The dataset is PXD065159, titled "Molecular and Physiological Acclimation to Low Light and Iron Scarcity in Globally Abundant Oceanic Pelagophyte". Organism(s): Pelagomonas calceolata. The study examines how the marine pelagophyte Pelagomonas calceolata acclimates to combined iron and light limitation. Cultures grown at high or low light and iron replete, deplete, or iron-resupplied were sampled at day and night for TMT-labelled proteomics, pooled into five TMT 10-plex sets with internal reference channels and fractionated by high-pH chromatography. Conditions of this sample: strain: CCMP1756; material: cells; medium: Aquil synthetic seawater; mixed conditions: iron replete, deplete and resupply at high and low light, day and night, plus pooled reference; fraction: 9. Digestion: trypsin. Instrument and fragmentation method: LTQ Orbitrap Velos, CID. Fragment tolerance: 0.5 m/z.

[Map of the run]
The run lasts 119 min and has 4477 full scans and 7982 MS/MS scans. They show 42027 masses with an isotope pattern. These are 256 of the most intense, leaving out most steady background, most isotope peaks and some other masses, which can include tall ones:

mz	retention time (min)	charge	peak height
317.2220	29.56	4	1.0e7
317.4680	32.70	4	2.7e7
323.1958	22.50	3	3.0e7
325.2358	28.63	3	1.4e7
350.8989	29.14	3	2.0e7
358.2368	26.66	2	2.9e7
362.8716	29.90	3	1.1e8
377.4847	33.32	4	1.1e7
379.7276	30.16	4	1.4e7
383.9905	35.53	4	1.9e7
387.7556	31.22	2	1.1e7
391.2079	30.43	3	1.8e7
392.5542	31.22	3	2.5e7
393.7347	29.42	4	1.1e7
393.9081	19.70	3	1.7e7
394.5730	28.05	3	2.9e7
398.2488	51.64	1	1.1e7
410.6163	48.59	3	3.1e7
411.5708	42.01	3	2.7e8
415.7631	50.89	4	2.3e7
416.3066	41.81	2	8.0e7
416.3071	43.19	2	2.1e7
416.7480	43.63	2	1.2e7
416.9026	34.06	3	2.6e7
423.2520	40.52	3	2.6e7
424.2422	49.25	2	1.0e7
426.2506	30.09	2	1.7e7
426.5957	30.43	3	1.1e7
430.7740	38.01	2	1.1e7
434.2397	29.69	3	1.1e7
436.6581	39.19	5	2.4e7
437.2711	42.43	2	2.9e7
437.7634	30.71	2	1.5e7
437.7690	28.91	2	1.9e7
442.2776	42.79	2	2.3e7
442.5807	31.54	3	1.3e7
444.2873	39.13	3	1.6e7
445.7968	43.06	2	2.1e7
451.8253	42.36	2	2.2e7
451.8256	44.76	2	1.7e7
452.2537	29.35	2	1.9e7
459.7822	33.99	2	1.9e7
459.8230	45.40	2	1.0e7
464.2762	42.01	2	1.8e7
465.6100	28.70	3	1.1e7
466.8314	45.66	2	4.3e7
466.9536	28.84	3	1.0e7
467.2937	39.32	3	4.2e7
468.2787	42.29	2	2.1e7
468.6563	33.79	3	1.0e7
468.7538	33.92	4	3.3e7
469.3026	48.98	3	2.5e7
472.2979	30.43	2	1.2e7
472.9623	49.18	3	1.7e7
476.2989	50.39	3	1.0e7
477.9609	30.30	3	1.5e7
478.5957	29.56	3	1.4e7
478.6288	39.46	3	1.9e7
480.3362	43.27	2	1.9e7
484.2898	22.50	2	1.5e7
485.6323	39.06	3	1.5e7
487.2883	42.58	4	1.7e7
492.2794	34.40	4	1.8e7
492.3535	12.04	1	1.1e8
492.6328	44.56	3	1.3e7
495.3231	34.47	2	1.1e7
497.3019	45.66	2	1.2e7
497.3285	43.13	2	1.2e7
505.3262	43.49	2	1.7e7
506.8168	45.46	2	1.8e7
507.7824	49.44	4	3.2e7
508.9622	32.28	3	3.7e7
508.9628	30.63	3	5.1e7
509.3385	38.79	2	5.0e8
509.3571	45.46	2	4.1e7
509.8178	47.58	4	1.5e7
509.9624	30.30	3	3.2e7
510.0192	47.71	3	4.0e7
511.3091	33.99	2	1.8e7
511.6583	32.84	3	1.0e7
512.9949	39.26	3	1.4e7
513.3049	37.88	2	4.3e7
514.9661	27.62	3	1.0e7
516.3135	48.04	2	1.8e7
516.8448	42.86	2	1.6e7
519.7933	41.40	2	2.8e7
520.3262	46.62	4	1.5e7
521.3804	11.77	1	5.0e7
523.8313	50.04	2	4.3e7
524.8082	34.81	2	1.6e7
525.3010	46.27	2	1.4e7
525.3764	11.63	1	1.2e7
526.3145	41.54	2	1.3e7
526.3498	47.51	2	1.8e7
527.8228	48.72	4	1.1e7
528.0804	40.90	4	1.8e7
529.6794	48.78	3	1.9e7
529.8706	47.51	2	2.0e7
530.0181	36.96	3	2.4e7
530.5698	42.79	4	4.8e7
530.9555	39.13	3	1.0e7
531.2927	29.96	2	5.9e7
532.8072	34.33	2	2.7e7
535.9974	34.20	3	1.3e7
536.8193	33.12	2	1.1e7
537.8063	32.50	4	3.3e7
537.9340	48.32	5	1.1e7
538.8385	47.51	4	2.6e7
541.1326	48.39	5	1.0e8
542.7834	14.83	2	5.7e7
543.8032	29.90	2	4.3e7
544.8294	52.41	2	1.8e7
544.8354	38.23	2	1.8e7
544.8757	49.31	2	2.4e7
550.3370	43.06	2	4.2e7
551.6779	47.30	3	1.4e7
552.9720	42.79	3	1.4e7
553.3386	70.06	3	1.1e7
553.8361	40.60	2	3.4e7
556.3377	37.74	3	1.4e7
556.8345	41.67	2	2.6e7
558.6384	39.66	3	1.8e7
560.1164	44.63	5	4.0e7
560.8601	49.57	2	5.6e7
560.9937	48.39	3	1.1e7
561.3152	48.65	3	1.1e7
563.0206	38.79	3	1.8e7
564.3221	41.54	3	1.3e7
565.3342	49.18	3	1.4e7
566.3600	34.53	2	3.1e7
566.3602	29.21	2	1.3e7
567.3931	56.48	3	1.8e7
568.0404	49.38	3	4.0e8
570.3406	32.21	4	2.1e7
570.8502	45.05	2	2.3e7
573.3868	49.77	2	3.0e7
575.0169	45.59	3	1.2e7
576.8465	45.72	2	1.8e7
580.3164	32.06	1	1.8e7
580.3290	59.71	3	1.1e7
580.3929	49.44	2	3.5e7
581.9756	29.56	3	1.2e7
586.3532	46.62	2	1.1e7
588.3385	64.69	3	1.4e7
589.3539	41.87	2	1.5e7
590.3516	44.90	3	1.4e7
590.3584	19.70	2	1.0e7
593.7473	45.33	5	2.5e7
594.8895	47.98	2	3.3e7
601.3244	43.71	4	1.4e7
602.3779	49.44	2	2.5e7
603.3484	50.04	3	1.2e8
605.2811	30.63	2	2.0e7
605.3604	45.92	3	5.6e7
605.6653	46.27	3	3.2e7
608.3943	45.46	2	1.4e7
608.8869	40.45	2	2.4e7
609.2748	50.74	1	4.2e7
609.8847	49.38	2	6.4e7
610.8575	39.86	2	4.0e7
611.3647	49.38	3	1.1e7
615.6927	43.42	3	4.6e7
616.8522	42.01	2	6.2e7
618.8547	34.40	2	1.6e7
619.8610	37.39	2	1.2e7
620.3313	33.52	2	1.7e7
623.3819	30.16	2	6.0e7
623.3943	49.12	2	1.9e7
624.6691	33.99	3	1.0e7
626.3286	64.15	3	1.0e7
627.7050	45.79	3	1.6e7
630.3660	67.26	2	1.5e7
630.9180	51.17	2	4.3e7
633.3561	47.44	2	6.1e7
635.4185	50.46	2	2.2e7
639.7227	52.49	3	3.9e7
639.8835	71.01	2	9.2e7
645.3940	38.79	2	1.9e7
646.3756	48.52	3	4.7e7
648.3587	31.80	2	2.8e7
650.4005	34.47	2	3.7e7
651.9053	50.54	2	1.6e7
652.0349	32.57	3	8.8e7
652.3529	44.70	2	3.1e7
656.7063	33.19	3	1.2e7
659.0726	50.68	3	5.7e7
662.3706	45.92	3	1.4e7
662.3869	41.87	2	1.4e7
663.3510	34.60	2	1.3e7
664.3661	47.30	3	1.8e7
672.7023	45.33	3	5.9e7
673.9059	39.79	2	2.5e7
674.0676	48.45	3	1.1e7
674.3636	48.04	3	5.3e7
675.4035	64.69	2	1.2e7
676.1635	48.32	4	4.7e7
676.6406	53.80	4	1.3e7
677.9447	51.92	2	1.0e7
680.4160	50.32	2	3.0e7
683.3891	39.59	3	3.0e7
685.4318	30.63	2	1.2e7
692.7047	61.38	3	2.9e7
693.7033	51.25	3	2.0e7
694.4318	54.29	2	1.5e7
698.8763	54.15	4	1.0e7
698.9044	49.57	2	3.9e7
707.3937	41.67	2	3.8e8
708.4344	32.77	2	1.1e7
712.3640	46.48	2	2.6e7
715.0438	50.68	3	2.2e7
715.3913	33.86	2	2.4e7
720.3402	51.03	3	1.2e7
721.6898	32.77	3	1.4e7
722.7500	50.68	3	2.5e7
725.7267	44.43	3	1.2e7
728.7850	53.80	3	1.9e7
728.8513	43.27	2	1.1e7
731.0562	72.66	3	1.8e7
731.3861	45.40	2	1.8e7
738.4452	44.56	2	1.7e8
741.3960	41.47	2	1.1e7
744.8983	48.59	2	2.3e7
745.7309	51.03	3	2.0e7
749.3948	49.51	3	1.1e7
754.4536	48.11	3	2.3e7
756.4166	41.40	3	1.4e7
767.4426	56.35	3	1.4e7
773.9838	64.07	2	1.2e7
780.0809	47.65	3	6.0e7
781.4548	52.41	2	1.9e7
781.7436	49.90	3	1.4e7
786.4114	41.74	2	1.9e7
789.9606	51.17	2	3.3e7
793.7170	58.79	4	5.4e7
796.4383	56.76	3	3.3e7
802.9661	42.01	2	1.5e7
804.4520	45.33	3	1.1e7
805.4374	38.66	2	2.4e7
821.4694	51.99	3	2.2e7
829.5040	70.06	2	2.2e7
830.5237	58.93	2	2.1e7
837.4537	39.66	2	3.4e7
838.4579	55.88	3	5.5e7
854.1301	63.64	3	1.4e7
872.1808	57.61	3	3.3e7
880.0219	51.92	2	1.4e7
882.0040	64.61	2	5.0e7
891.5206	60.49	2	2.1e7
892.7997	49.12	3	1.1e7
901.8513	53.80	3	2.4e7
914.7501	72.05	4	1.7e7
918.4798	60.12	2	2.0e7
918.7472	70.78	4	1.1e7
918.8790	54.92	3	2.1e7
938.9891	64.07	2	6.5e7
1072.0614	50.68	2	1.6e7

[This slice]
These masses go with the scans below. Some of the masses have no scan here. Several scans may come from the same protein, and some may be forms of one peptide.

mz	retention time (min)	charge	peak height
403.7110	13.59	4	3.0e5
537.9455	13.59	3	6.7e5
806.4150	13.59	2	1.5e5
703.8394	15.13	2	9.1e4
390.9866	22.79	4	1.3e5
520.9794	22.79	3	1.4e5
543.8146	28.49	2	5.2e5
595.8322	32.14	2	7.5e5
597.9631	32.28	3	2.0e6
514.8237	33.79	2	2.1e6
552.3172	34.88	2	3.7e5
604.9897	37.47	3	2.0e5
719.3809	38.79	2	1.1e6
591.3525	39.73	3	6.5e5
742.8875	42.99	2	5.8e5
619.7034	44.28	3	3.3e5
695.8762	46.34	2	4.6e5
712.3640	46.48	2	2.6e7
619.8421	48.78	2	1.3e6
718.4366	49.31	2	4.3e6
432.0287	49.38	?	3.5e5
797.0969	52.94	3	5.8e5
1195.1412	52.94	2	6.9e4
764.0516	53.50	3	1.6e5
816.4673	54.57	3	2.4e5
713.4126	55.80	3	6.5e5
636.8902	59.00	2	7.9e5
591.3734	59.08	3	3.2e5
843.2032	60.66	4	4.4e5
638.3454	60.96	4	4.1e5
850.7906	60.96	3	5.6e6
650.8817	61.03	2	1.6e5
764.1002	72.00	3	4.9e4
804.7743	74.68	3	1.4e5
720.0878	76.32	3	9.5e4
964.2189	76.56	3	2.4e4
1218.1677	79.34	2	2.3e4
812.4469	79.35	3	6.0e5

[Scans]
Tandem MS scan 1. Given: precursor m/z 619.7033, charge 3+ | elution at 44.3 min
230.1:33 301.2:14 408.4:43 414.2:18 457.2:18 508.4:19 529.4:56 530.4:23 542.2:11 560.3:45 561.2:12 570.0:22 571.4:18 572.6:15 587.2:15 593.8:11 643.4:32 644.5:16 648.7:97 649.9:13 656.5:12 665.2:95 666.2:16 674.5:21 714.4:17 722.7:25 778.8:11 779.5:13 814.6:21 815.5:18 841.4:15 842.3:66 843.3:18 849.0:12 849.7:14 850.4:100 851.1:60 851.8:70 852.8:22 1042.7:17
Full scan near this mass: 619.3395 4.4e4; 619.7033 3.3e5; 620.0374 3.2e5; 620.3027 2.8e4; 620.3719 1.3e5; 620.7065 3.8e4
Annotation: [(301.2, "b1+"), (408.4, "y5++"), (414.2, "b2+"), (457.2, "b7++"), (508.4, "y7++"), (529.4, "b3+"), (530.4, "b3+ iso1"), (643.4, "b4+"), (644.5, "b4+ iso1"), (665.2, "y10++"), (714.4, "b5+"), (722.7, "y11++"), (842.3, "b12++"), (1042.7, "b8+")]
Assignment: (tmt)-ALDNAQAELAVK(tmt)R
Confidence: 99%

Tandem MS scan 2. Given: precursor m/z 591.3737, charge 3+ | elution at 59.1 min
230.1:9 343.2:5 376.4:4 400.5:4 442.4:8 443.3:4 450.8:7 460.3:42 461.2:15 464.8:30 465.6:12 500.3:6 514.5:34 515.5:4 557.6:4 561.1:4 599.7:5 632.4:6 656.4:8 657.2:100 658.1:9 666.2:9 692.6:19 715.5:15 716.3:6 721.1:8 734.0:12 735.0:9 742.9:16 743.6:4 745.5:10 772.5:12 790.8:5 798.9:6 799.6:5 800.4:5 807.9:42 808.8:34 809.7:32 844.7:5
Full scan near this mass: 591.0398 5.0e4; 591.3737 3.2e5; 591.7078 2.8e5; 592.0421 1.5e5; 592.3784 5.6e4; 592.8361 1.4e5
Annotation: [(343.2, "b1+"), (400.5, "b3++"), (442.4, "b2+"), (460.3, "y4+"), (461.2, "y4+ iso1"), (464.8, "b4++"), (514.5, "b5++"), (599.7, "b7++"), (632.4, "y6+"), (657.2, "b8++"), (666.2, "y10++"), (692.6, "b9++"), (715.5, "y11++"), (734.0, "b10-H2O++"), (742.9, "b10++"), (745.5, "y7+")]
Assignment: (tmt)-IVK(tmt)EVLGDATLR
Confidence: 99%

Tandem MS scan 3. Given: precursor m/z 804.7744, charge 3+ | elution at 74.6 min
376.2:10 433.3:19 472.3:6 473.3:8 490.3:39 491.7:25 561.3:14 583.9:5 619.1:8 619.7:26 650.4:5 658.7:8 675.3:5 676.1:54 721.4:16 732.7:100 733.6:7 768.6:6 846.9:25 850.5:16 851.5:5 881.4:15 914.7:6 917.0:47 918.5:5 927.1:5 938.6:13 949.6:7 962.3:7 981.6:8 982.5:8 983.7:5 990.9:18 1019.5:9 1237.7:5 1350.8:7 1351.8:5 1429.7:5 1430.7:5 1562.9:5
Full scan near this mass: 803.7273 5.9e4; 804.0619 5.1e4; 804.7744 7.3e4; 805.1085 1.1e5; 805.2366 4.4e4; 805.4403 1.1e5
Annotation: [(376.2, "y1+"), (433.3, "y2+"), (472.3, "y3-H2O+"), (473.3, "y3-NH3+"), (490.3, "y3+"), (561.3, "y4+"), (583.9, "b8++"), (619.7, "b9++"), (676.1, "b10++"), (721.4, "y5+"), (732.7, "b11++"), (846.9, "b13++"), (850.5, "y6+"), (851.5, "y6+ iso1"), (938.6, "b6+"), (949.6, "y7+"), (981.6, "b16-H2O++"), (990.9, "b16++"), (1237.7, "b9+"), (1350.8, "b10+"), (1351.8, "b10+ iso1"), (1562.9, "b12+")]
Assignment: (tmt)-VLYEGFPMALLVEC(cam)AGGK(tmt)
Confidence: 99%

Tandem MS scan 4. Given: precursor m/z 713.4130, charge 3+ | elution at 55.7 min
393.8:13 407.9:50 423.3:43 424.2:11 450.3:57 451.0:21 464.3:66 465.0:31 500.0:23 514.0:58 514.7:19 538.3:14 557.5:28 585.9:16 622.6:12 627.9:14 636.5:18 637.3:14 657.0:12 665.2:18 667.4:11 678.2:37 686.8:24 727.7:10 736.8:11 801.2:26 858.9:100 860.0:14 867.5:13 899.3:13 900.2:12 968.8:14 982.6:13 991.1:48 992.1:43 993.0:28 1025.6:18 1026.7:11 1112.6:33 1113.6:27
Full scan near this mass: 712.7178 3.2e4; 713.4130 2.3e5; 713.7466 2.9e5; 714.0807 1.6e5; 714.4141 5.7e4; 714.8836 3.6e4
Annotation: [(407.9, "b3++"), (423.3, "y3+"), (424.2, "y3+ iso1"), (464.3, "b4++"), (538.3, "y4+"), (585.9, "b7++"), (636.5, "b8++"), (667.4, "y5+"), (727.7, "b10-H2O++"), (736.8, "b10++"), (801.2, "b11++"), (858.9, "b12++"), (867.5, "y7+"), (982.6, "b14++"), (1025.6, "y9+"), (1112.6, "y10+"), (1113.6, "y10+ iso1")]
Assignment: (tmt)-LK(tmt)NLVSGTTVEDTFR
Confidence: 99%

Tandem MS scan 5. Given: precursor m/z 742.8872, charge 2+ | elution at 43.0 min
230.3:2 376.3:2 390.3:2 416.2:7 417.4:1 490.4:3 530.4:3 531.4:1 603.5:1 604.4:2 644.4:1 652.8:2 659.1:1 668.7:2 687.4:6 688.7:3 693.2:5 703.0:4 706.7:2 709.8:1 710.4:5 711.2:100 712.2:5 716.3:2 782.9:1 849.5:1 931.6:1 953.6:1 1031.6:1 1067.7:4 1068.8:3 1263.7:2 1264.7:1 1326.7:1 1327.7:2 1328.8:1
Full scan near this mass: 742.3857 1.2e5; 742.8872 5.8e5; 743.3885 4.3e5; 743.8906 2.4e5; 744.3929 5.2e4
Annotation: [(376.3, "y1+"), (416.2, "y5-H2O++"), (490.4, "y2+"), (603.5, "y3+")]
Assignment: (tmt)-C(cam)M(ox)VDMINK(tmt)
Confidence: 85%

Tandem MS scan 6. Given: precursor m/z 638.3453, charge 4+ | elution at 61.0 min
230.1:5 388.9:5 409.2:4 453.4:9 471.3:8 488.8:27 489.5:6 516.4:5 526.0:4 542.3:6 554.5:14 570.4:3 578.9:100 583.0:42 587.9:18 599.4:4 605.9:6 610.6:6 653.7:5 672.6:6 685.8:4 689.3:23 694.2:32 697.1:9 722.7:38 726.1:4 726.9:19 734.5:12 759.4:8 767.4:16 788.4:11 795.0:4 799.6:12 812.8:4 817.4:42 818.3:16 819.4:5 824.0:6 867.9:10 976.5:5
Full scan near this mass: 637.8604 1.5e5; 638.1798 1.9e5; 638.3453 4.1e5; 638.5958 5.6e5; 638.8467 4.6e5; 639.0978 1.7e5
Annotation: [(409.2, "y7++"), (453.4, "b6++"), (488.8, "b7++"), (516.4, "b3+"), (554.5, "b8++"), (583.0, "b9++"), (587.9, "y8++"), (689.3, "b11++"), (694.2, "y10++"), (722.7, "y11++"), (759.4, "b5-NH3+"), (788.4, "y12++"), (817.4, "y7+"), (818.3, "y7+ iso1"), (867.9, "b12++"), (976.5, "b7+")]
Assignment: (tmt)-NTALFEAMGVLK(tmt)PNEC(cam)AAR
Confidence: 90%

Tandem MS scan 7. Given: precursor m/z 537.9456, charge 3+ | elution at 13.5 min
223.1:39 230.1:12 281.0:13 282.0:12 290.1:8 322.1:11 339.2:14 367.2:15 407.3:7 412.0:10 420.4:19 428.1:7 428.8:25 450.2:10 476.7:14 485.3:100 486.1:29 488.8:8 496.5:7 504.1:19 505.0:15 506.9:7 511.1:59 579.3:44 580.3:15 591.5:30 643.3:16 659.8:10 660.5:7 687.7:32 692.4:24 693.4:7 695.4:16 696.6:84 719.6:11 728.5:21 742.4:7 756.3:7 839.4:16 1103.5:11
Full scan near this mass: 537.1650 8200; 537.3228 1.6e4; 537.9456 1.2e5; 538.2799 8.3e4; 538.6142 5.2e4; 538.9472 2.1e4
Annotation: [(223.1, "y3++"), (281.0, "y4++"), (322.1, "b3++"), (339.2, "a1+"), (367.2, "b1+"), (428.1, "y3-NH3+"), (428.8, "y7++"), (485.3, "y8++"), (643.3, "b3+"), (719.6, "b10++"), (728.5, "a4+"), (742.4, "y6-NH3+"), (756.3, "b4+"), (839.4, "y7-NH3+")]
Assignment: (tmt)-HM(ox)EIPAQDRNR
Confidence: 99%

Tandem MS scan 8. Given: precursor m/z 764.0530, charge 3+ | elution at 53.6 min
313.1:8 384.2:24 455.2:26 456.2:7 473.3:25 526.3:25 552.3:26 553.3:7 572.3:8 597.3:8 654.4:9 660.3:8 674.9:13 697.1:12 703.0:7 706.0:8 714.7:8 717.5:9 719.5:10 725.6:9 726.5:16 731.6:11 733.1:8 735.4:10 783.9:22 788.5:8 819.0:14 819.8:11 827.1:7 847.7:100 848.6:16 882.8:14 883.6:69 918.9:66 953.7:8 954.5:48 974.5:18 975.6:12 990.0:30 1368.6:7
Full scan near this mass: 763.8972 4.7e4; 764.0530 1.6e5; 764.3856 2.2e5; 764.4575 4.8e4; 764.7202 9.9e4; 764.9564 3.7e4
Annotation: [(313.1, "b3+"), (384.2, "b4+"), (455.2, "b5+"), (456.2, "b5+ iso1"), (473.3, "y2+"), (526.3, "b6+"), (597.3, "b7+"), (654.4, "b8+"), (660.3, "y17+++"), (703.0, "y18+++"), (706.0, "b15-H2O++"), (714.7, "b15++"), (725.6, "y4+"), (726.5, "y19+++"), (819.0, "y12++"), (847.7, "y13++"), (882.8, "y14++"), (918.9, "y15++"), (975.6, "y6+"), (990.0, "y17++")]
Assignment: (ac)-AAQAAAAGAAFEQDIHHDPK(tmt)
Confidence: 90%

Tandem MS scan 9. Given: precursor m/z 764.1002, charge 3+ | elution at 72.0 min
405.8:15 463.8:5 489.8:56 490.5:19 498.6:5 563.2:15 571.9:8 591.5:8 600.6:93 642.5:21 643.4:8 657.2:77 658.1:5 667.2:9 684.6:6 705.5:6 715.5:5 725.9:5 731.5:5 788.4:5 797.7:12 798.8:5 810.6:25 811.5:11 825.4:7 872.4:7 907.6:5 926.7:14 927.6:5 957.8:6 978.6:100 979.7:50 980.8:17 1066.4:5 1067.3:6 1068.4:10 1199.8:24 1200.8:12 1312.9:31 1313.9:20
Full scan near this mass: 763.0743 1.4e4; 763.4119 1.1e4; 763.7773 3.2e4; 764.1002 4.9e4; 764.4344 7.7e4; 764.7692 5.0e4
Annotation: [(405.8, "y7++"), (489.8, "y9++"), (591.5, "b9-H2O++"), (600.6, "b9++"), (642.5, "y5+"), (643.4, "y5+ iso1"), (657.2, "b10++"), (684.6, "b4+"), (705.5, "b11++"), (797.7, "b5+"), (798.8, "b5+ iso1"), (810.6, "y7+"), (811.5, "y7+ iso1"), (926.7, "b6+"), (927.6, "b6+ iso1"), (978.6, "y9+"), (979.7, "y9+ iso1"), (1199.8, "b9+"), (1200.8, "b9+ iso1"), (1312.9, "b10+"), (1313.9, "b10+ iso1")]
Assignment: (tmt)-LLDIIESEGIPAPAPIEQR
Confidence: 90%

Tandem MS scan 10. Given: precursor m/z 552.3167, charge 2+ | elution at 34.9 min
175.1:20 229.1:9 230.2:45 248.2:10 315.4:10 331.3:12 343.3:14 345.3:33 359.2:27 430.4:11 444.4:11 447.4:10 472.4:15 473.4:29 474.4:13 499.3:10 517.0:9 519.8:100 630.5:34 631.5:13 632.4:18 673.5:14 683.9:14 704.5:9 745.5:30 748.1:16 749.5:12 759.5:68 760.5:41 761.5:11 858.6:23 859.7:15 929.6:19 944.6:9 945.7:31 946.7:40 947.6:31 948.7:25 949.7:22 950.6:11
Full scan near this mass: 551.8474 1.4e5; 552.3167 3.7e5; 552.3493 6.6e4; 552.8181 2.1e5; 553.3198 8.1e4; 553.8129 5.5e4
Annotation: [(175.1, "y1+"), (331.3, "a1+"), (345.3, "y3+"), (359.2, "b1+"), (444.4, "a2+"), (472.4, "b2+"), (474.4, "y4+"), (630.5, "b4+"), (631.5, "b4+ iso1"), (632.4, "y6+"), (745.5, "y7+"), (759.5, "b5+"), (760.5, "b5+ iso1"), (858.6, "b6+"), (859.7, "b6+ iso1"), (929.6, "b7+")]
Assignment: (tmt)-EISAEVAR
Confidence: 98%

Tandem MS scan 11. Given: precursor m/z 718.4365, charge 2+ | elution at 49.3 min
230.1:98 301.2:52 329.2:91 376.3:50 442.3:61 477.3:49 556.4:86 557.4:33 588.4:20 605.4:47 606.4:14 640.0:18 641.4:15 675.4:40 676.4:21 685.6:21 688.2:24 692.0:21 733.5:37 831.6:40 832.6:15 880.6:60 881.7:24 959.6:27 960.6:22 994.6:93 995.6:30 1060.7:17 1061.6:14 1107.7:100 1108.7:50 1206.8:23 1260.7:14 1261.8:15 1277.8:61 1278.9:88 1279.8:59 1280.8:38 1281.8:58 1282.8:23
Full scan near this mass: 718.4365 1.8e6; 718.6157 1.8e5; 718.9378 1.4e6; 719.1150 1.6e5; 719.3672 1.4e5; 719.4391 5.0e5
Annotation: [(301.2, "a1+"), (329.2, "b1+"), (376.3, "y1+"), (442.3, "b2+"), (477.3, "y2+"), (556.4, "b3+"), (557.4, "b3+ iso1"), (588.4, "y3-NH3+"), (605.4, "y3+"), (606.4, "y3+ iso1"), (685.6, "b4-H2O+"), (733.5, "y4+"), (831.6, "b5+"), (832.6, "b5+ iso1"), (880.6, "y5+"), (881.7, "y5+ iso1"), (959.6, "b6+"), (994.6, "y6+"), (995.6, "y6+ iso1"), (1060.7, "b7+"), (1061.6, "b7+ iso1"), (1107.7, "y7+"), (1108.7, "y7+ iso1")]
Assignment: (tmt)-VLNFQQTK(tmt)
Confidence: 99%

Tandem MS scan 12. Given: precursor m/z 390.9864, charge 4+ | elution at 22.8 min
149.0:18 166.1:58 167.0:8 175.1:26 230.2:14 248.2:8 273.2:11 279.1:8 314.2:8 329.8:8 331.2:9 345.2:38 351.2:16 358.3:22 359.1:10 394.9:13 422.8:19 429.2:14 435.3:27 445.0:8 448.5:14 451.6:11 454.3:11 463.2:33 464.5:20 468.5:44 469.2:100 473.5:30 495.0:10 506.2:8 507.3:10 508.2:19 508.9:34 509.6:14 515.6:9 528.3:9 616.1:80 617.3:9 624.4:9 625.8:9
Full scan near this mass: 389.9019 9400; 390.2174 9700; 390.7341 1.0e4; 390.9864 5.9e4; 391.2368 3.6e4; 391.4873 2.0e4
Annotation: [(166.1, "y2++"), (175.1, "y1+"), (273.2, "a1+ or y4++"), (314.2, "y2-NH3+"), (329.8, "b2++"), (331.2, "y2+"), (394.9, "y7++"), (422.8, "b4++"), (429.2, "y3-NH3+"), (463.2, "b9+++"), (473.5, "b5++"), (508.9, "b6++"), (528.3, "y4-NH3+"), (616.1, "b8++")]
Assignment: (tmt)-AK(tmt)DATAVDRR
Confidence: 99%

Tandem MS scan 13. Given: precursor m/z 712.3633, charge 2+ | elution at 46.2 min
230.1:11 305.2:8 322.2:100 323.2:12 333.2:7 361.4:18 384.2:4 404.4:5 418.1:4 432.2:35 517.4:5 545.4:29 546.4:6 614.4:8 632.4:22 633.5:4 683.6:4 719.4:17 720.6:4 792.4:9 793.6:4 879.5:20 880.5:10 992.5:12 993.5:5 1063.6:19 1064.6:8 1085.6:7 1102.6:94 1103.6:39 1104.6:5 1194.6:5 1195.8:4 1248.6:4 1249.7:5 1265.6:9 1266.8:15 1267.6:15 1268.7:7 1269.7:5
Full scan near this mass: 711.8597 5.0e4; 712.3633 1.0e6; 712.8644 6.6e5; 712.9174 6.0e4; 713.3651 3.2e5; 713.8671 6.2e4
Annotation: [(322.2, "y2+"), (333.2, "a1+"), (361.4, "b1+"), (404.4, "a2+"), (432.2, "b2+"), (517.4, "a3+"), (545.4, "b3+"), (546.4, "b3+ iso1"), (614.4, "b4-H2O+"), (632.4, "b4+"), (633.5, "b4+ iso1"), (719.4, "b5+"), (720.6, "b5+ iso1"), (792.4, "y7+"), (793.6, "y7+ iso1"), (879.5, "y8+"), (880.5, "y8+ iso1"), (992.5, "y9+"), (993.5, "y9+ iso1"), (1063.6, "y10+"), (1064.6, "y10+ iso1"), (1085.6, "b9-NH3+"), (1102.6, "b9+"), (1103.6, "b9+ iso1"), (1249.7, "b10+")]
Assignment: (tmt)-MAISSPGNDFR
Confidence: 99%

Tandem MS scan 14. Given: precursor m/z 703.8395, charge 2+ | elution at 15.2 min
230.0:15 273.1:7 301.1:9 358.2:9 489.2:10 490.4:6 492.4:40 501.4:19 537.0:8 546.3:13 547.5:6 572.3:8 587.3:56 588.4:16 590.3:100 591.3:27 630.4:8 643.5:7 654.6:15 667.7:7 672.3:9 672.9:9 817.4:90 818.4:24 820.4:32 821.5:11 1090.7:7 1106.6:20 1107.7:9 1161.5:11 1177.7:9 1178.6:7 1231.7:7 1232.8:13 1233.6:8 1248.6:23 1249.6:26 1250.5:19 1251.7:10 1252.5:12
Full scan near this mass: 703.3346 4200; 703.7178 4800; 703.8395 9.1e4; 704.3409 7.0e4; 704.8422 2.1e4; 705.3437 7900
Annotation: [(273.1, "a1+"), (301.1, "b1+"), (358.2, "b2+"), (489.2, "y5+"), (572.3, "y6-H2O+"), (587.3, "b5+"), (588.4, "b5+ iso1"), (590.3, "y6+"), (591.3, "y6+ iso1"), (817.4, "b7+"), (818.4, "b7+ iso1"), (820.4, "y8+"), (821.5, "y8+ iso1"), (1106.6, "y12+"), (1107.7, "y12+ iso1"), (1161.5, "b11+")]
Assignment: (tmt)-AGGGDDDTTAAAR
Confidence: 99%

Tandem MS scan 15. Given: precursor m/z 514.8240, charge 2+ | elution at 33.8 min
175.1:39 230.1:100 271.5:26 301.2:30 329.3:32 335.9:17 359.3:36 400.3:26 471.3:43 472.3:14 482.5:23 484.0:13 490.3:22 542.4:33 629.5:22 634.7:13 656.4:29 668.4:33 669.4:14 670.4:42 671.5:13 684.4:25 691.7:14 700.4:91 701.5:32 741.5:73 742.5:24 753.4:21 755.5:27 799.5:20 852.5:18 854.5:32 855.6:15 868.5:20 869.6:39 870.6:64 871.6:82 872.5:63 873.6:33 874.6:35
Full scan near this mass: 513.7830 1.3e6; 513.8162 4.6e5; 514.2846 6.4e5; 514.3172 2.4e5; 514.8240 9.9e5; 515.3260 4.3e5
Annotation: [(175.1, "y1+"), (301.2, "a1+"), (329.3, "b1+"), (359.3, "y3+"), (400.3, "b2+"), (471.3, "b3+"), (472.3, "b3+ iso1"), (542.4, "b4+"), (629.5, "y6+"), (670.4, "b5+"), (671.5, "b5+ iso1"), (700.4, "y7+"), (701.5, "y7+ iso1"), (741.5, "b6+"), (742.5, "b6+ iso1"), (854.5, "b7+"), (855.6, "b7+ iso1")]
Assignment: (tmt)-VAAAQAIR
Confidence: 99%

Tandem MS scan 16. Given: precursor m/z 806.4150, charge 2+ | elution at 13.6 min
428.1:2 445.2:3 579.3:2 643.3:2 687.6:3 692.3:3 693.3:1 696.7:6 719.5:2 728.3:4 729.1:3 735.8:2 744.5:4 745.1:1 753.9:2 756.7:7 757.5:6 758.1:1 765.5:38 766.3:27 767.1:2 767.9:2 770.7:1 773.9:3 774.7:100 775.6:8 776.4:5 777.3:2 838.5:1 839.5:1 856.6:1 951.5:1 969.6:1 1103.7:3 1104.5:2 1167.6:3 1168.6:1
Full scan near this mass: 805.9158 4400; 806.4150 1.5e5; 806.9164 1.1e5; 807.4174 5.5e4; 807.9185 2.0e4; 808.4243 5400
Annotation: [(445.2, "y3+"), (719.5, "b10++"), (728.3, "a4+"), (1167.6, "b8+"), (1168.6, "b8+ iso1")]
Assignment: (tmt)-HM(ox)EIPAQDRNR
Confidence: 90%

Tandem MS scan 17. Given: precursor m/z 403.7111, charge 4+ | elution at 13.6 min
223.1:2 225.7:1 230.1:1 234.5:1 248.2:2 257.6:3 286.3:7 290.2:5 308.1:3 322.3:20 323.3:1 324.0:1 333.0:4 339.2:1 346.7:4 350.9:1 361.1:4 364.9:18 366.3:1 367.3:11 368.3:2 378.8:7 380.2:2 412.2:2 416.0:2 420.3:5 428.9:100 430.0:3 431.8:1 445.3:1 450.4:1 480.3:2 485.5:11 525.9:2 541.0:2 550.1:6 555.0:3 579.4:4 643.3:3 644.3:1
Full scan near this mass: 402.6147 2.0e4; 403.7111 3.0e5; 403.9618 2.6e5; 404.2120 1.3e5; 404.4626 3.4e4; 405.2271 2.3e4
Same neutral mass as scan 7, at another charge and at about the same time. Recurring here: scan 7's b1+, b3+, b3++, y7++ and y8++.
Annotation: [(322.3, "b3++"), (367.3, "b1+"), (368.3, "b1+ iso1"), (378.8, "b4++"), (428.9, "y7++"), (485.5, "y8++"), (643.3, "b3+"), (644.3, "b3+ iso1")]
Assignment: (tmt)-HM(ox)EIPAQDRNR
Confidence: 99%

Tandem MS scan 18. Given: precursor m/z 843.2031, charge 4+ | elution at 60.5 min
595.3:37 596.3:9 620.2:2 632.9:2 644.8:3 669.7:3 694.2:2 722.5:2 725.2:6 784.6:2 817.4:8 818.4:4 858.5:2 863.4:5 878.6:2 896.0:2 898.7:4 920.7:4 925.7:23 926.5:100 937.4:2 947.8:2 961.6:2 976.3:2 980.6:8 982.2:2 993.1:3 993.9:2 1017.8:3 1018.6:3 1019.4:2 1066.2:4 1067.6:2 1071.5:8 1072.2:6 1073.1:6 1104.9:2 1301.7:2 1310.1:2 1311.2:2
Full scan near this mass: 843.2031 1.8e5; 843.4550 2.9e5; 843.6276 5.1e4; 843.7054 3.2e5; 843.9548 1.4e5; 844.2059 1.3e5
Compared with scan 6, this peptide measures about 819.43 Da heavier. Recurring here: that scan's y7+ and y11++. Shifted by that mass, divided by the ion's charge: that scan's b7++ to 898.7 (b12++ here).
Annotation: [(595.3, "b3+"), (596.3, "b3+ iso1"), (722.5, "y11++"), (817.4, "y7+"), (818.4, "y7+ iso1"), (898.7, "b12++"), (925.7, "y21+++")]
Assignment: (tmt)-YSDPK(tmt)NTALFEAMGVLK(tmt)PNEC(cam)AAR
Confidence: 99%

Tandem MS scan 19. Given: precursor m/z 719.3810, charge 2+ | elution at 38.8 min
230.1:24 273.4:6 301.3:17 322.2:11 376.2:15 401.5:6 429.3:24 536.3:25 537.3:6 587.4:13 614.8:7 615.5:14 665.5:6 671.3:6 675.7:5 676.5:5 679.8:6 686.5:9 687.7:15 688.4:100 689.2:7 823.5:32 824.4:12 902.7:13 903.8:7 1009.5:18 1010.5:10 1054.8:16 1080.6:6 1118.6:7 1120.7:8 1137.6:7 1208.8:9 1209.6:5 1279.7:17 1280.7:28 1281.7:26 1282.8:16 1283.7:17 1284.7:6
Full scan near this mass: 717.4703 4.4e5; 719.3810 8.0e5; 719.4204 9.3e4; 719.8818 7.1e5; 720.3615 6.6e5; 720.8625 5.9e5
Annotation: [(273.4, "a1+"), (301.3, "b1+"), (376.2, "y1+"), (401.5, "a2+"), (429.3, "b2+"), (536.3, "y2+"), (537.3, "y2+ iso1"), (587.4, "a3+"), (615.5, "b3+"), (665.5, "y3+"), (688.4, "a4+"), (823.5, "y5+"), (824.4, "y5+ iso1"), (902.7, "b6+"), (903.8, "b6+ iso1"), (1009.5, "y6+"), (1010.5, "y6+ iso1"), (1120.7, "y7-NH3+"), (1137.6, "y7+")]
Assignment: (tmt)-AQWTGEC(cam)K(tmt)
Confidence: 99%

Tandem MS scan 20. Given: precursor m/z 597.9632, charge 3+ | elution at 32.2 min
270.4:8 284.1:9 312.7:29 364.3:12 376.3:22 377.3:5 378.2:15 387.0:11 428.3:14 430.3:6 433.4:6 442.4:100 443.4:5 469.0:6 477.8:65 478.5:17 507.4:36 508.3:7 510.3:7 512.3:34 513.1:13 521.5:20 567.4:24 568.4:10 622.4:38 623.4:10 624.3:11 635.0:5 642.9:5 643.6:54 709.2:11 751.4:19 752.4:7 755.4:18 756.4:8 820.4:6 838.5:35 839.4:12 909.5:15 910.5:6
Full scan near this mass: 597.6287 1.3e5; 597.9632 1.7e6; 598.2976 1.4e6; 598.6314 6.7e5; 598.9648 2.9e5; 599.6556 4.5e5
Annotation: [(284.1, "b3++"), (312.7, "b4++"), (376.3, "y1+ or y4++"), (378.2, "b5++"), (430.3, "b2+"), (433.4, "b6-H2O++"), (442.4, "b6++"), (477.8, "b7++"), (507.4, "y2+"), (508.3, "y2+ iso1"), (510.3, "y7-H2O++"), (512.3, "b8-H2O++"), (521.5, "b8++"), (567.4, "b3+"), (568.4, "b3+ iso1"), (622.4, "y3+"), (623.4, "y3+ iso1"), (624.3, "b4+"), (643.6, "b10++"), (751.4, "y4+"), (752.4, "y4+ iso1"), (755.4, "b5+"), (756.4, "b5+ iso1"), (820.4, "y5-H2O+"), (838.5, "y5+"), (839.4, "y5+ iso1"), (909.5, "y6+"), (910.5, "y6+ iso1")]
Assignment: (tmt)-EAHGMQASEDMK(tmt)
Confidence: 99%

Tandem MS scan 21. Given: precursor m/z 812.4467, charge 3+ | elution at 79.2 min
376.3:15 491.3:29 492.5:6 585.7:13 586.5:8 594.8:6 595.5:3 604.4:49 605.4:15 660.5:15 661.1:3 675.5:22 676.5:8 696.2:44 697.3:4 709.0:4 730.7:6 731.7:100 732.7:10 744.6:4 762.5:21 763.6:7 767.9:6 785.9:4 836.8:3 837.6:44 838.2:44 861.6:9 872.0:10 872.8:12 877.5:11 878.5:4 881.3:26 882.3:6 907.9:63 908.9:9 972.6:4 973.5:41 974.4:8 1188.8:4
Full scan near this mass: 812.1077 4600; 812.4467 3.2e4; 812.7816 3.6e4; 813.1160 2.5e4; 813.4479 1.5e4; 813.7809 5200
Annotation: [(376.3, "y1+"), (491.3, "y2+"), (492.5, "y2+ iso1"), (585.7, "b10-H2O++"), (594.8, "b10++"), (604.4, "y3+"), (605.4, "y3+ iso1"), (660.5, "b11++"), (675.5, "y4+"), (676.5, "y4+ iso1"), (696.2, "b12++"), (731.7, "y12++ or b13++"), (744.6, "y5-H2O+"), (762.5, "y5+"), (763.6, "y5+ iso1"), (837.6, "b15++"), (861.6, "y6+"), (872.0, "b16-H2O++"), (877.5, "b7+"), (878.5, "b7+ iso1"), (881.3, "b16++"), (907.9, "b17-H2O++"), (973.5, "b18++"), (1188.8, "b10+")]
Assignment: (tmt)-AAGDDAFPTIMAAIVSAIDK(tmt)
Confidence: 99%

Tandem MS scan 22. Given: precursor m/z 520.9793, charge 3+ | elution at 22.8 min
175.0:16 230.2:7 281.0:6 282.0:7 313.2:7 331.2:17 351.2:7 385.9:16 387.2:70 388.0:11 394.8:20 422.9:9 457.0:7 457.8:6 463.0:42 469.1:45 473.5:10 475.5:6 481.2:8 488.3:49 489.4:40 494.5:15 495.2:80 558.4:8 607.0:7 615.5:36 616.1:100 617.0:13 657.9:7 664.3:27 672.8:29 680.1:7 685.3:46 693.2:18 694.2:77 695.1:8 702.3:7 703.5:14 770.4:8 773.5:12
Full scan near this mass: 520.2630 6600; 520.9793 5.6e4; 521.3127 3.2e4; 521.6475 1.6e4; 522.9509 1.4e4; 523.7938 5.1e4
Same neutral mass as scan 12, in a different charge state and at about the same time. Recurring here: that scan's b4++, b5++, b9+++, y1+, y2+ and y7++.
Annotation: [(175.0, "y1+"), (313.2, "y2-H2O+"), (331.2, "y2+"), (385.9, "y7-H2O++"), (387.2, "b3++"), (394.8, "y7++"), (422.9, "b4++"), (463.0, "b9+++"), (473.5, "b5++"), (558.4, "b7++"), (607.0, "b8-H2O++"), (616.1, "b8++ or y5+"), (694.2, "b9++"), (770.4, "y7-H2O+"), (773.5, "b3+")]
Assignment: (tmt)-AK(tmt)DATAVDRR
Confidence: 98%

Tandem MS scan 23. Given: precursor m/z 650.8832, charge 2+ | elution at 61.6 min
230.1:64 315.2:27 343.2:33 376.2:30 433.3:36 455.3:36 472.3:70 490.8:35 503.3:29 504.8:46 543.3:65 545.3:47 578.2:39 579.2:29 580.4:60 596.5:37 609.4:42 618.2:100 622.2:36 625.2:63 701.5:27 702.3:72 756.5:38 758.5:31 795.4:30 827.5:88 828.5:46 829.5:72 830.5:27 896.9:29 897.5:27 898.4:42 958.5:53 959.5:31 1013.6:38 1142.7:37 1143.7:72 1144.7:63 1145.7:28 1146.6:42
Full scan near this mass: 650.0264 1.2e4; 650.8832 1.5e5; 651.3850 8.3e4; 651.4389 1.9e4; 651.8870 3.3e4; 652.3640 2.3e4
Annotation: [(315.2, "a1+"), (343.2, "b1+"), (472.3, "b2+"), (543.3, "b3+"), (545.3, "y4+"), (756.5, "b5+"), (758.5, "y6+"), (827.5, "b6+"), (828.5, "b6+ iso1"), (829.5, "y7+"), (830.5, "y7+ iso1"), (958.5, "y8+"), (959.5, "y8+ iso1"), (1013.6, "b7+")]
Assignment: (tmt)-LEAVNAWLR
Confidence: 90%

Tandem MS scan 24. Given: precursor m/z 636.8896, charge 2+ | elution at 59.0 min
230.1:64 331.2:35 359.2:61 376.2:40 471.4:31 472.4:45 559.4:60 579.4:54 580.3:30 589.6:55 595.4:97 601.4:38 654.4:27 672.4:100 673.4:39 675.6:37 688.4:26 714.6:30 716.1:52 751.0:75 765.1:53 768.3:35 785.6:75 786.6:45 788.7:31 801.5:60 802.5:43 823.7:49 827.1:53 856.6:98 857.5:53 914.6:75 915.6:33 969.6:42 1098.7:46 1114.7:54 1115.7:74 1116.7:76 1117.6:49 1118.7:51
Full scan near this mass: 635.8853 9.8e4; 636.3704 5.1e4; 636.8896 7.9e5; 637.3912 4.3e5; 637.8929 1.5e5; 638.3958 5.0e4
Annotation: [(331.2, "a1+"), (359.2, "b1+"), (472.4, "b2+"), (559.4, "b3+"), (601.4, "y5+"), (654.4, "b4-H2O+"), (672.4, "b4+"), (673.4, "b4+ iso1"), (714.6, "y6+"), (785.6, "b5+"), (786.6, "b5+ iso1"), (801.5, "y7+"), (856.6, "b6+"), (857.5, "b6+ iso1"), (914.6, "y8+"), (915.6, "y8+ iso1"), (969.6, "b7+"), (1098.7, "b8+")]
Assignment: (tmt)-ELSLIALER
Confidence: 99%

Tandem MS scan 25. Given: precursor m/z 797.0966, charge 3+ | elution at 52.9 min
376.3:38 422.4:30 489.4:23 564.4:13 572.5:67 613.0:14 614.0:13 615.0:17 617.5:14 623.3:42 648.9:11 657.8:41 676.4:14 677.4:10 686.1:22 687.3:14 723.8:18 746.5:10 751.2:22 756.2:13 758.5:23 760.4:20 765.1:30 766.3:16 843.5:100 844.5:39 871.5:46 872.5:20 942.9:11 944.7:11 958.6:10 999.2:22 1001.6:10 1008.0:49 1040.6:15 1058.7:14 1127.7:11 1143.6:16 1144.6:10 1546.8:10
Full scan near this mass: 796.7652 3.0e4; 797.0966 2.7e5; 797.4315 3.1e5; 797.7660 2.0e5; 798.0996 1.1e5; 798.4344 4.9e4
Annotation: [(376.3, "y1+"), (422.4, "y5++"), (489.4, "y2+"), (564.4, "y9-H2O++"), (572.5, "b9++"), (615.0, "y10-H2O++"), (617.5, "y3+"), (623.3, "b10++"), (657.8, "b11-H2O++"), (686.1, "b12-H2O++"), (723.8, "b13++"), (746.5, "y4+"), (758.5, "b5+"), (760.4, "y13++"), (765.1, "b14-H2O++"), (843.5, "y5+"), (844.5, "y5+ iso1"), (871.5, "b6+"), (872.5, "b6+ iso1"), (944.7, "y6+"), (958.6, "b7+"), (1001.6, "y7+"), (1040.6, "y8-H2O+"), (1058.7, "y8+"), (1143.6, "b9+"), (1144.6, "b9+ iso1"), (1546.8, "b14+")]
Assignment: (tmt)-EAAWAISNATSGGTPEQIK(tmt)
Confidence: 99%

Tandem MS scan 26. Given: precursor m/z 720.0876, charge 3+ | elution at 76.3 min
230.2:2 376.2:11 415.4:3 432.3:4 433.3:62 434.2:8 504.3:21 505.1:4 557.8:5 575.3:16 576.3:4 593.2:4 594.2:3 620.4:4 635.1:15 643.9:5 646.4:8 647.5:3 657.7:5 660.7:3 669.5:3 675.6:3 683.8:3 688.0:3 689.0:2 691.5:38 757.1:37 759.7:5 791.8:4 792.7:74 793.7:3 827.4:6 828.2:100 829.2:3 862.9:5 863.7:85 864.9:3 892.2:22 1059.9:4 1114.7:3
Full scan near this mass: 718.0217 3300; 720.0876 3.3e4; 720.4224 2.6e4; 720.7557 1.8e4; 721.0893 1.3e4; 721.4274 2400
Annotation: [(376.2, "y1+"), (415.4, "y2-H2O+"), (433.3, "y2+"), (434.2, "y2+ iso1"), (504.3, "y3+"), (505.1, "y3+ iso1"), (557.8, "b10++"), (575.3, "y4+"), (576.3, "y4+ iso1"), (635.1, "b12-H2O++ or y12-NH3++"), (646.4, "y5+"), (647.5, "y5+ iso1"), (691.5, "b13-H2O++"), (757.1, "b14++"), (792.7, "b15++"), (828.2, "b16++"), (863.7, "b17++"), (892.2, "b18++")]
Assignment: (tmt)-DAIASADAAVATLLAAAGK(tmt)
Confidence: 90%

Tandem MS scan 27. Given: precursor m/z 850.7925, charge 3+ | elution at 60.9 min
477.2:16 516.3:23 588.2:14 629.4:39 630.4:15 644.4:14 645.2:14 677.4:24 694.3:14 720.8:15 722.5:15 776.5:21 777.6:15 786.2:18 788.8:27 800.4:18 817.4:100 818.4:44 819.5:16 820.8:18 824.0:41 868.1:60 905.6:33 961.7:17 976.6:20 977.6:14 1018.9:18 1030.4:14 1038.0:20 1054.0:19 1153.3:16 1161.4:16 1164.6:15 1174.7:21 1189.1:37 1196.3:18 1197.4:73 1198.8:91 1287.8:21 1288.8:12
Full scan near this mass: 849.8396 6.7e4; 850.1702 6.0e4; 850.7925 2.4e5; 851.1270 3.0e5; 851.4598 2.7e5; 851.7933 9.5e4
Same neutral mass as scan 6, in a different charge state and at about the same time. Recurring here: that scan's b3+, b7+, y7+, y10++ and y11++.
Annotation: [(477.2, "y4+"), (516.3, "b3+"), (629.4, "b4+"), (630.4, "b4+ iso1"), (644.4, "y9++"), (694.3, "y10++"), (722.5, "y11++"), (776.5, "b5+"), (800.4, "y7-NH3+"), (817.4, "y7+"), (818.4, "y7+ iso1"), (905.6, "b6+"), (961.7, "y15++"), (976.6, "b7+"), (977.6, "b7+ iso1"), (1038.0, "b15++"), (1054.0, "y17++"), (1153.3, "b17++"), (1164.6, "b9+"), (1174.7, "y8+"), (1189.1, "b18++"), (1287.8, "y9+"), (1288.8, "y9+ iso1")]
Assignment: (tmt)-NTALFEAMGVLK(tmt)PNEC(cam)AAR
Confidence: 99%

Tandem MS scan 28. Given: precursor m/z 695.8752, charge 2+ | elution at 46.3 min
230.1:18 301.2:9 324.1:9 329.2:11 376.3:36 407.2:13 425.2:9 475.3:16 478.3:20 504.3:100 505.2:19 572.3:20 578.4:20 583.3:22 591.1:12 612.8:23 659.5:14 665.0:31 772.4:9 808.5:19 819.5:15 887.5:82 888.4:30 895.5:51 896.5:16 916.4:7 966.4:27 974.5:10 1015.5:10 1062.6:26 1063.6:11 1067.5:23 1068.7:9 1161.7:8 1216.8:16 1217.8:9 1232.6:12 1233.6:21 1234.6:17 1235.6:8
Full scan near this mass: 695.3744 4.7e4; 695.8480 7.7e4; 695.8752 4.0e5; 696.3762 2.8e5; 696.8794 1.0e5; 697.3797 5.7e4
Annotation: [(301.2, "a1+"), (329.2, "b1+"), (425.2, "b3-H2O+"), (504.3, "y4+"), (505.2, "y4+ iso1"), (572.3, "b4+"), (659.5, "b5+"), (772.4, "b6+"), (819.5, "y7+"), (887.5, "b7+"), (888.4, "b7+ iso1"), (974.5, "b8+"), (1062.6, "y10+"), (1063.6, "y10+ iso1"), (1216.8, "b10+"), (1217.8, "b10+ iso1")]
Assignment: (tmt)-VGGESLDSLER
Confidence: 75%

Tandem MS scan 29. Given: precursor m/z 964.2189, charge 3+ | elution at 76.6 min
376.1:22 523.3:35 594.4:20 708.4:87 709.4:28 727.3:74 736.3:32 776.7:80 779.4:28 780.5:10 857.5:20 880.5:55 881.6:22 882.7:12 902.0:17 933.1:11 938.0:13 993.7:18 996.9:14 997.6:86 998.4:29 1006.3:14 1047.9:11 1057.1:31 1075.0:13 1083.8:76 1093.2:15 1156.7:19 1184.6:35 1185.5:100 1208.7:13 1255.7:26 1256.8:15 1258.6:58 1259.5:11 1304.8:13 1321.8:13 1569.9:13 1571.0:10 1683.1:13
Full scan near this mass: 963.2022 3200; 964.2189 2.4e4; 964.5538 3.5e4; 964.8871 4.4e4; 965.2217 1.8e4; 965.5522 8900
Annotation: [(376.1, "y1+"), (523.3, "y2+"), (594.4, "y3+"), (708.4, "y4+"), (709.4, "y4+ iso1"), (736.3, "b13++"), (776.7, "b14-H2O++"), (779.4, "y5+"), (780.5, "y5+ iso1"), (857.5, "b7+"), (880.5, "y6+"), (881.6, "y6+ iso1"), (993.7, "y7+"), (1006.3, "b18++"), (1057.1, "b19++"), (1075.0, "y18++"), (1156.7, "b10+"), (1184.6, "b22++"), (1208.7, "y9+"), (1255.7, "b11+"), (1256.8, "b11+ iso1"), (1258.6, "b23++"), (1304.8, "y10-NH3+"), (1321.8, "y10+"), (1569.9, "b14+"), (1571.0, "b14+ iso1")]
Assignment: (tmt)-AVGSAQNVSLVNTVLNTITANAFK(tmt)
Confidence: 99%

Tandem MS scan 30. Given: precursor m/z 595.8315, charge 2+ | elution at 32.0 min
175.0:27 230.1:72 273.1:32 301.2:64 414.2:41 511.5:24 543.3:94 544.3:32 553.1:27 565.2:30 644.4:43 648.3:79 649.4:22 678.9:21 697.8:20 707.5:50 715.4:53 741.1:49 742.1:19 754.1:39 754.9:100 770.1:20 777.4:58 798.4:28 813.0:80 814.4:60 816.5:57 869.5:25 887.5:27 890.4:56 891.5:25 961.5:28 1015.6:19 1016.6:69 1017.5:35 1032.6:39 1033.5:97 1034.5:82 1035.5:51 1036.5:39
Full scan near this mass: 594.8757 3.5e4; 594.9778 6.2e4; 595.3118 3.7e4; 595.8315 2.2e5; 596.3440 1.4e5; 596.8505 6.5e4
Annotation: [(175.0, "y1+"), (273.1, "a1+"), (301.2, "b1+"), (414.2, "b2+"), (543.3, "b3+"), (544.3, "b3+ iso1"), (644.4, "b4+"), (648.3, "y6+"), (649.4, "y6+ iso1"), (715.4, "b5+"), (777.4, "y7+"), (798.4, "b6-H2O+"), (816.5, "b6+"), (869.5, "b7-H2O+"), (887.5, "b7+"), (890.4, "y8+"), (891.5, "y8+ iso1"), (1016.6, "b8+"), (1017.5, "b8+ iso1")]
Assignment: (tmt)-AIETATAER
Confidence: 99%

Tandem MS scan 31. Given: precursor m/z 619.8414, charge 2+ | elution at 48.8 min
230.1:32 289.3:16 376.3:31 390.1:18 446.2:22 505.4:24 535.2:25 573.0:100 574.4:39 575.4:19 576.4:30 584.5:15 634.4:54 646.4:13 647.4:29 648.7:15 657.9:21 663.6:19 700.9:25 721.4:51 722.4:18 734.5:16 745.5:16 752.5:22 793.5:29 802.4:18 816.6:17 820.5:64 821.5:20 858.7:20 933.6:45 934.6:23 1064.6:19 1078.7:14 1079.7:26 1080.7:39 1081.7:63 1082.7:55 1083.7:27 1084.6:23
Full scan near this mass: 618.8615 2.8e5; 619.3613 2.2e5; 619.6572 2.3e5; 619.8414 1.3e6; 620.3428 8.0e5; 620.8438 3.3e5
Annotation: [(289.3, "a1+"), (446.2, "b2+"), (574.4, "b3+"), (575.4, "b3+ iso1"), (647.4, "y5-H2O+"), (721.4, "b4+"), (722.4, "b4+ iso1"), (793.5, "y6+"), (820.5, "b5+"), (821.5, "b5+ iso1"), (933.6, "b6+"), (934.6, "b6+ iso1"), (1064.6, "b7+")]
Assignment: (tmt)-SEQFVIMR
Confidence: 99%

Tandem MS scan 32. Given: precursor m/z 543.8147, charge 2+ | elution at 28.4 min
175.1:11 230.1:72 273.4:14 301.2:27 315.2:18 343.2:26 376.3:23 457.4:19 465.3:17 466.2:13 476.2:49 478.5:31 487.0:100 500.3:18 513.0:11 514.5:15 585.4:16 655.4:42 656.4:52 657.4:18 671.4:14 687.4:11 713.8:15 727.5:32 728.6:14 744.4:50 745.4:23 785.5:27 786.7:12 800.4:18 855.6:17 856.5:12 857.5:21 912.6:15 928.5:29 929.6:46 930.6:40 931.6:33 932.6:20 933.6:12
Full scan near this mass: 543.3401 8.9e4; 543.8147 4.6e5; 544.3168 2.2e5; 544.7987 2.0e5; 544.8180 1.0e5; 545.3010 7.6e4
Annotation: [(175.1, "y1+"), (315.2, "a1+"), (343.2, "b1+ or y3-NH3+"), (457.4, "b3+"), (500.3, "a4+"), (585.4, "b5+"), (656.4, "b6+"), (657.4, "b6+ iso1"), (687.4, "y8+"), (727.5, "b7+"), (728.6, "b7+ iso1"), (744.4, "y9+"), (745.4, "y9+ iso1"), (855.6, "b8+"), (912.6, "b9+")]
Assignment: (tmt)-LGGAGAAQGR
Confidence: 99%

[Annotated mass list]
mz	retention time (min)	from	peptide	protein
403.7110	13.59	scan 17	(tmt)-HM(ox)EIPAQDRNR	GS catalytic domain-containing protein (A0A8J2S3P4)
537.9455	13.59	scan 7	(tmt)-HM(ox)EIPAQDRNR	GS catalytic domain-containing protein (A0A8J2S3P4)
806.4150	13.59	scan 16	(tmt)-HM(ox)EIPAQDRNR	GS catalytic domain-containing protein (A0A8J2S3P4)
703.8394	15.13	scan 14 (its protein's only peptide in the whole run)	(tmt)-AGGGDDDTTAAAR	lycopene beta-cyclase (A0A7S3ZM03) (rests on one peptide)
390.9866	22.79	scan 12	(tmt)-AK(tmt)DATAVDRR	ABC transporter domain-containing protein (A0A8J2SYQ7)
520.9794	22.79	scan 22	(tmt)-AK(tmt)DATAVDRR	ABC transporter domain-containing protein (A0A8J2SYQ7)
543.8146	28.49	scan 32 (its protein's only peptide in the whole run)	(tmt)-LGGAGAAQGR	Uncharacterized protein (A0A8J2SB55) (rests on one peptide)
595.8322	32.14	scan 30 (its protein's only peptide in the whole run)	(tmt)-AIETATAER	Uncharacterized protein (A0A8J2SDT0) (rests on one peptide)
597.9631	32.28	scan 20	(tmt)-EAHGMQASEDMK(tmt)	Calreticulin (A0A7S4E3Y0)
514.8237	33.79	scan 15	(tmt)-VAAAQAIR	ABC transporter domain-containing protein (A0A8J2SYQ7)
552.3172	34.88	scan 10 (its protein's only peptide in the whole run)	(tmt)-EISAEVAR	Uncharacterized protein (A0A7S3ZYE0) (rests on one peptide)
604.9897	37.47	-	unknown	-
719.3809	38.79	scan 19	(tmt)-AQWTGEC(cam)K(tmt)	Aspartate aminotransferase (A0A8J2WT57)
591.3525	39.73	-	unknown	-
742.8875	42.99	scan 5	(tmt)-C(cam)M(ox)VDMINK(tmt)	GS catalytic domain-containing protein (A0A8J2S3P4)
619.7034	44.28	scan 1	(tmt)-ALDNAQAELAVK(tmt)R	Uncharacterized protein (A0A8J2SBL8)
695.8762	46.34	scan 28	(tmt)-VGGESLDSLER (uncertain)	Uncharacterized protein (A0A8J2SBL8), if the peptide is right
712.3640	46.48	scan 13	(tmt)-MAISSPGNDFR	GS catalytic domain-containing protein (A0A8J2S3P4)
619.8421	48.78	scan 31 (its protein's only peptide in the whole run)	(tmt)-SEQFVIMR	Actin-related protein 2/3 complex subunit 4 (A0A7S3ZNM1) (rests on one peptide)
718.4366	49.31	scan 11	(tmt)-VLNFQQTK(tmt)	Elongation factor P (A0A8J2SQD9)
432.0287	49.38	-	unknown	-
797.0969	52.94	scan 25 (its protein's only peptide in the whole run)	(tmt)-EAAWAISNATSGGTPEQIK(tmt)	Importin subunit alpha (A0A6S8SBV1) (rests on one peptide)
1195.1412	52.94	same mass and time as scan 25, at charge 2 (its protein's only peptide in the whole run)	(tmt)-EAAWAISNATSGGTPEQIK(tmt)	Importin subunit alpha (A0A6S8SBV1) (rests on one peptide)
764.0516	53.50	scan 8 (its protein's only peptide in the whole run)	(ac)-AAQAAAAGAAFEQDIHHDPK(tmt)	Glycerol-3-phosphate dehydrogenase [NAD(+)] (A0A8J2S572) (rests on one peptide)
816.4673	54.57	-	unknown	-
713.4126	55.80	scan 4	(tmt)-LK(tmt)NLVSGTTVEDTFR	Elongation factor P (A0A8J2SQD9)
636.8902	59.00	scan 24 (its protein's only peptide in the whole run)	(tmt)-ELSLIALER	Dipeptidase (A0A8J2WMA3) (rests on one peptide)
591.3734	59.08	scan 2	(tmt)-IVK(tmt)EVLGDATLR	Aspartate aminotransferase (A0A8J2WT57)
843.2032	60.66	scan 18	(tmt)-YSDPK(tmt)NTALFEAMGVLK(tmt)PNEC(cam)AAR	GS catalytic domain-containing protein (A0A8J2S3P4)
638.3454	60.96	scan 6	(tmt)-NTALFEAMGVLK(tmt)PNEC(cam)AAR	GS catalytic domain-containing protein (A0A8J2S3P4)
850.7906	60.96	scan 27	(tmt)-NTALFEAMGVLK(tmt)PNEC(cam)AAR	GS catalytic domain-containing protein (A0A8J2S3P4)
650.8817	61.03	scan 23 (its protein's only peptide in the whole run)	(tmt)-LEAVNAWLR	CSC1/OSCA1-like 7TM region domain-containing protein (A0A8J2SYN3) (rests on one peptide)
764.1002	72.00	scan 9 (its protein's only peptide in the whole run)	(tmt)-LLDIIESEGIPAPAPIEQR	FAD-binding PCMH-type domain-containing protein (A0A7S3ZSE5) (rests on one peptide)
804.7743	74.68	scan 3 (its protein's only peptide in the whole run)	(tmt)-VLYEGFPMALLVEC(cam)AGGK(tmt)	Fructose-1,6-bisphosphatase, cytosolic (A0A8J2SNW5) (rests on one peptide)
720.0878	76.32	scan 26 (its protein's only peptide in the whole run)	(tmt)-DAIASADAAVATLLAAAGK(tmt)	Uncharacterized protein (A0A8J2SKT1) (rests on one peptide)
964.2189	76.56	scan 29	(tmt)-AVGSAQNVSLVNTVLNTITANAFK(tmt)	GS catalytic domain-containing protein (A0A8J2S3P4)
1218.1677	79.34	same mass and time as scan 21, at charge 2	(tmt)-AAGDDAFPTIMAAIVSAIDK(tmt)	GS catalytic domain-containing protein (A0A8J2S3P4)
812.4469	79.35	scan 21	(tmt)-AAGDDAFPTIMAAIVSAIDK(tmt)	GS catalytic domain-containing protein (A0A8J2S3P4)

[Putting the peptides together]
- Scans 2 and 19: 2 peptides of Aspartate aminotransferase (PECAL_2P02960, A0A8J2WT57). These scans cover residues 319-338 of its 423 residues.
- Scans 4 and 11: 2 peptides of Elongation factor P (PECAL_4P20650, A0A8J2SQD9). These scans cover residues 91-98 and 110-124 of its 255 residues.
- Scans 5, 6, 7, 13, 16, 17, 18, 21, 27 and 29: 7 peptides of GS catalytic domain-containing protein (PECAL_1P07940, A0A8J2S3P4). These scans cover residues 371-390, 397-407, 456-466, 481-504, 564-587 and 611-618 of its 711 residues.
- Scans 12, 15 and 22: 2 peptides of ABC transporter domain-containing protein (PECAL_5P09210, A0A8J2SYQ7). These scans cover residues 10-19 and 264-271 of its 652 residues.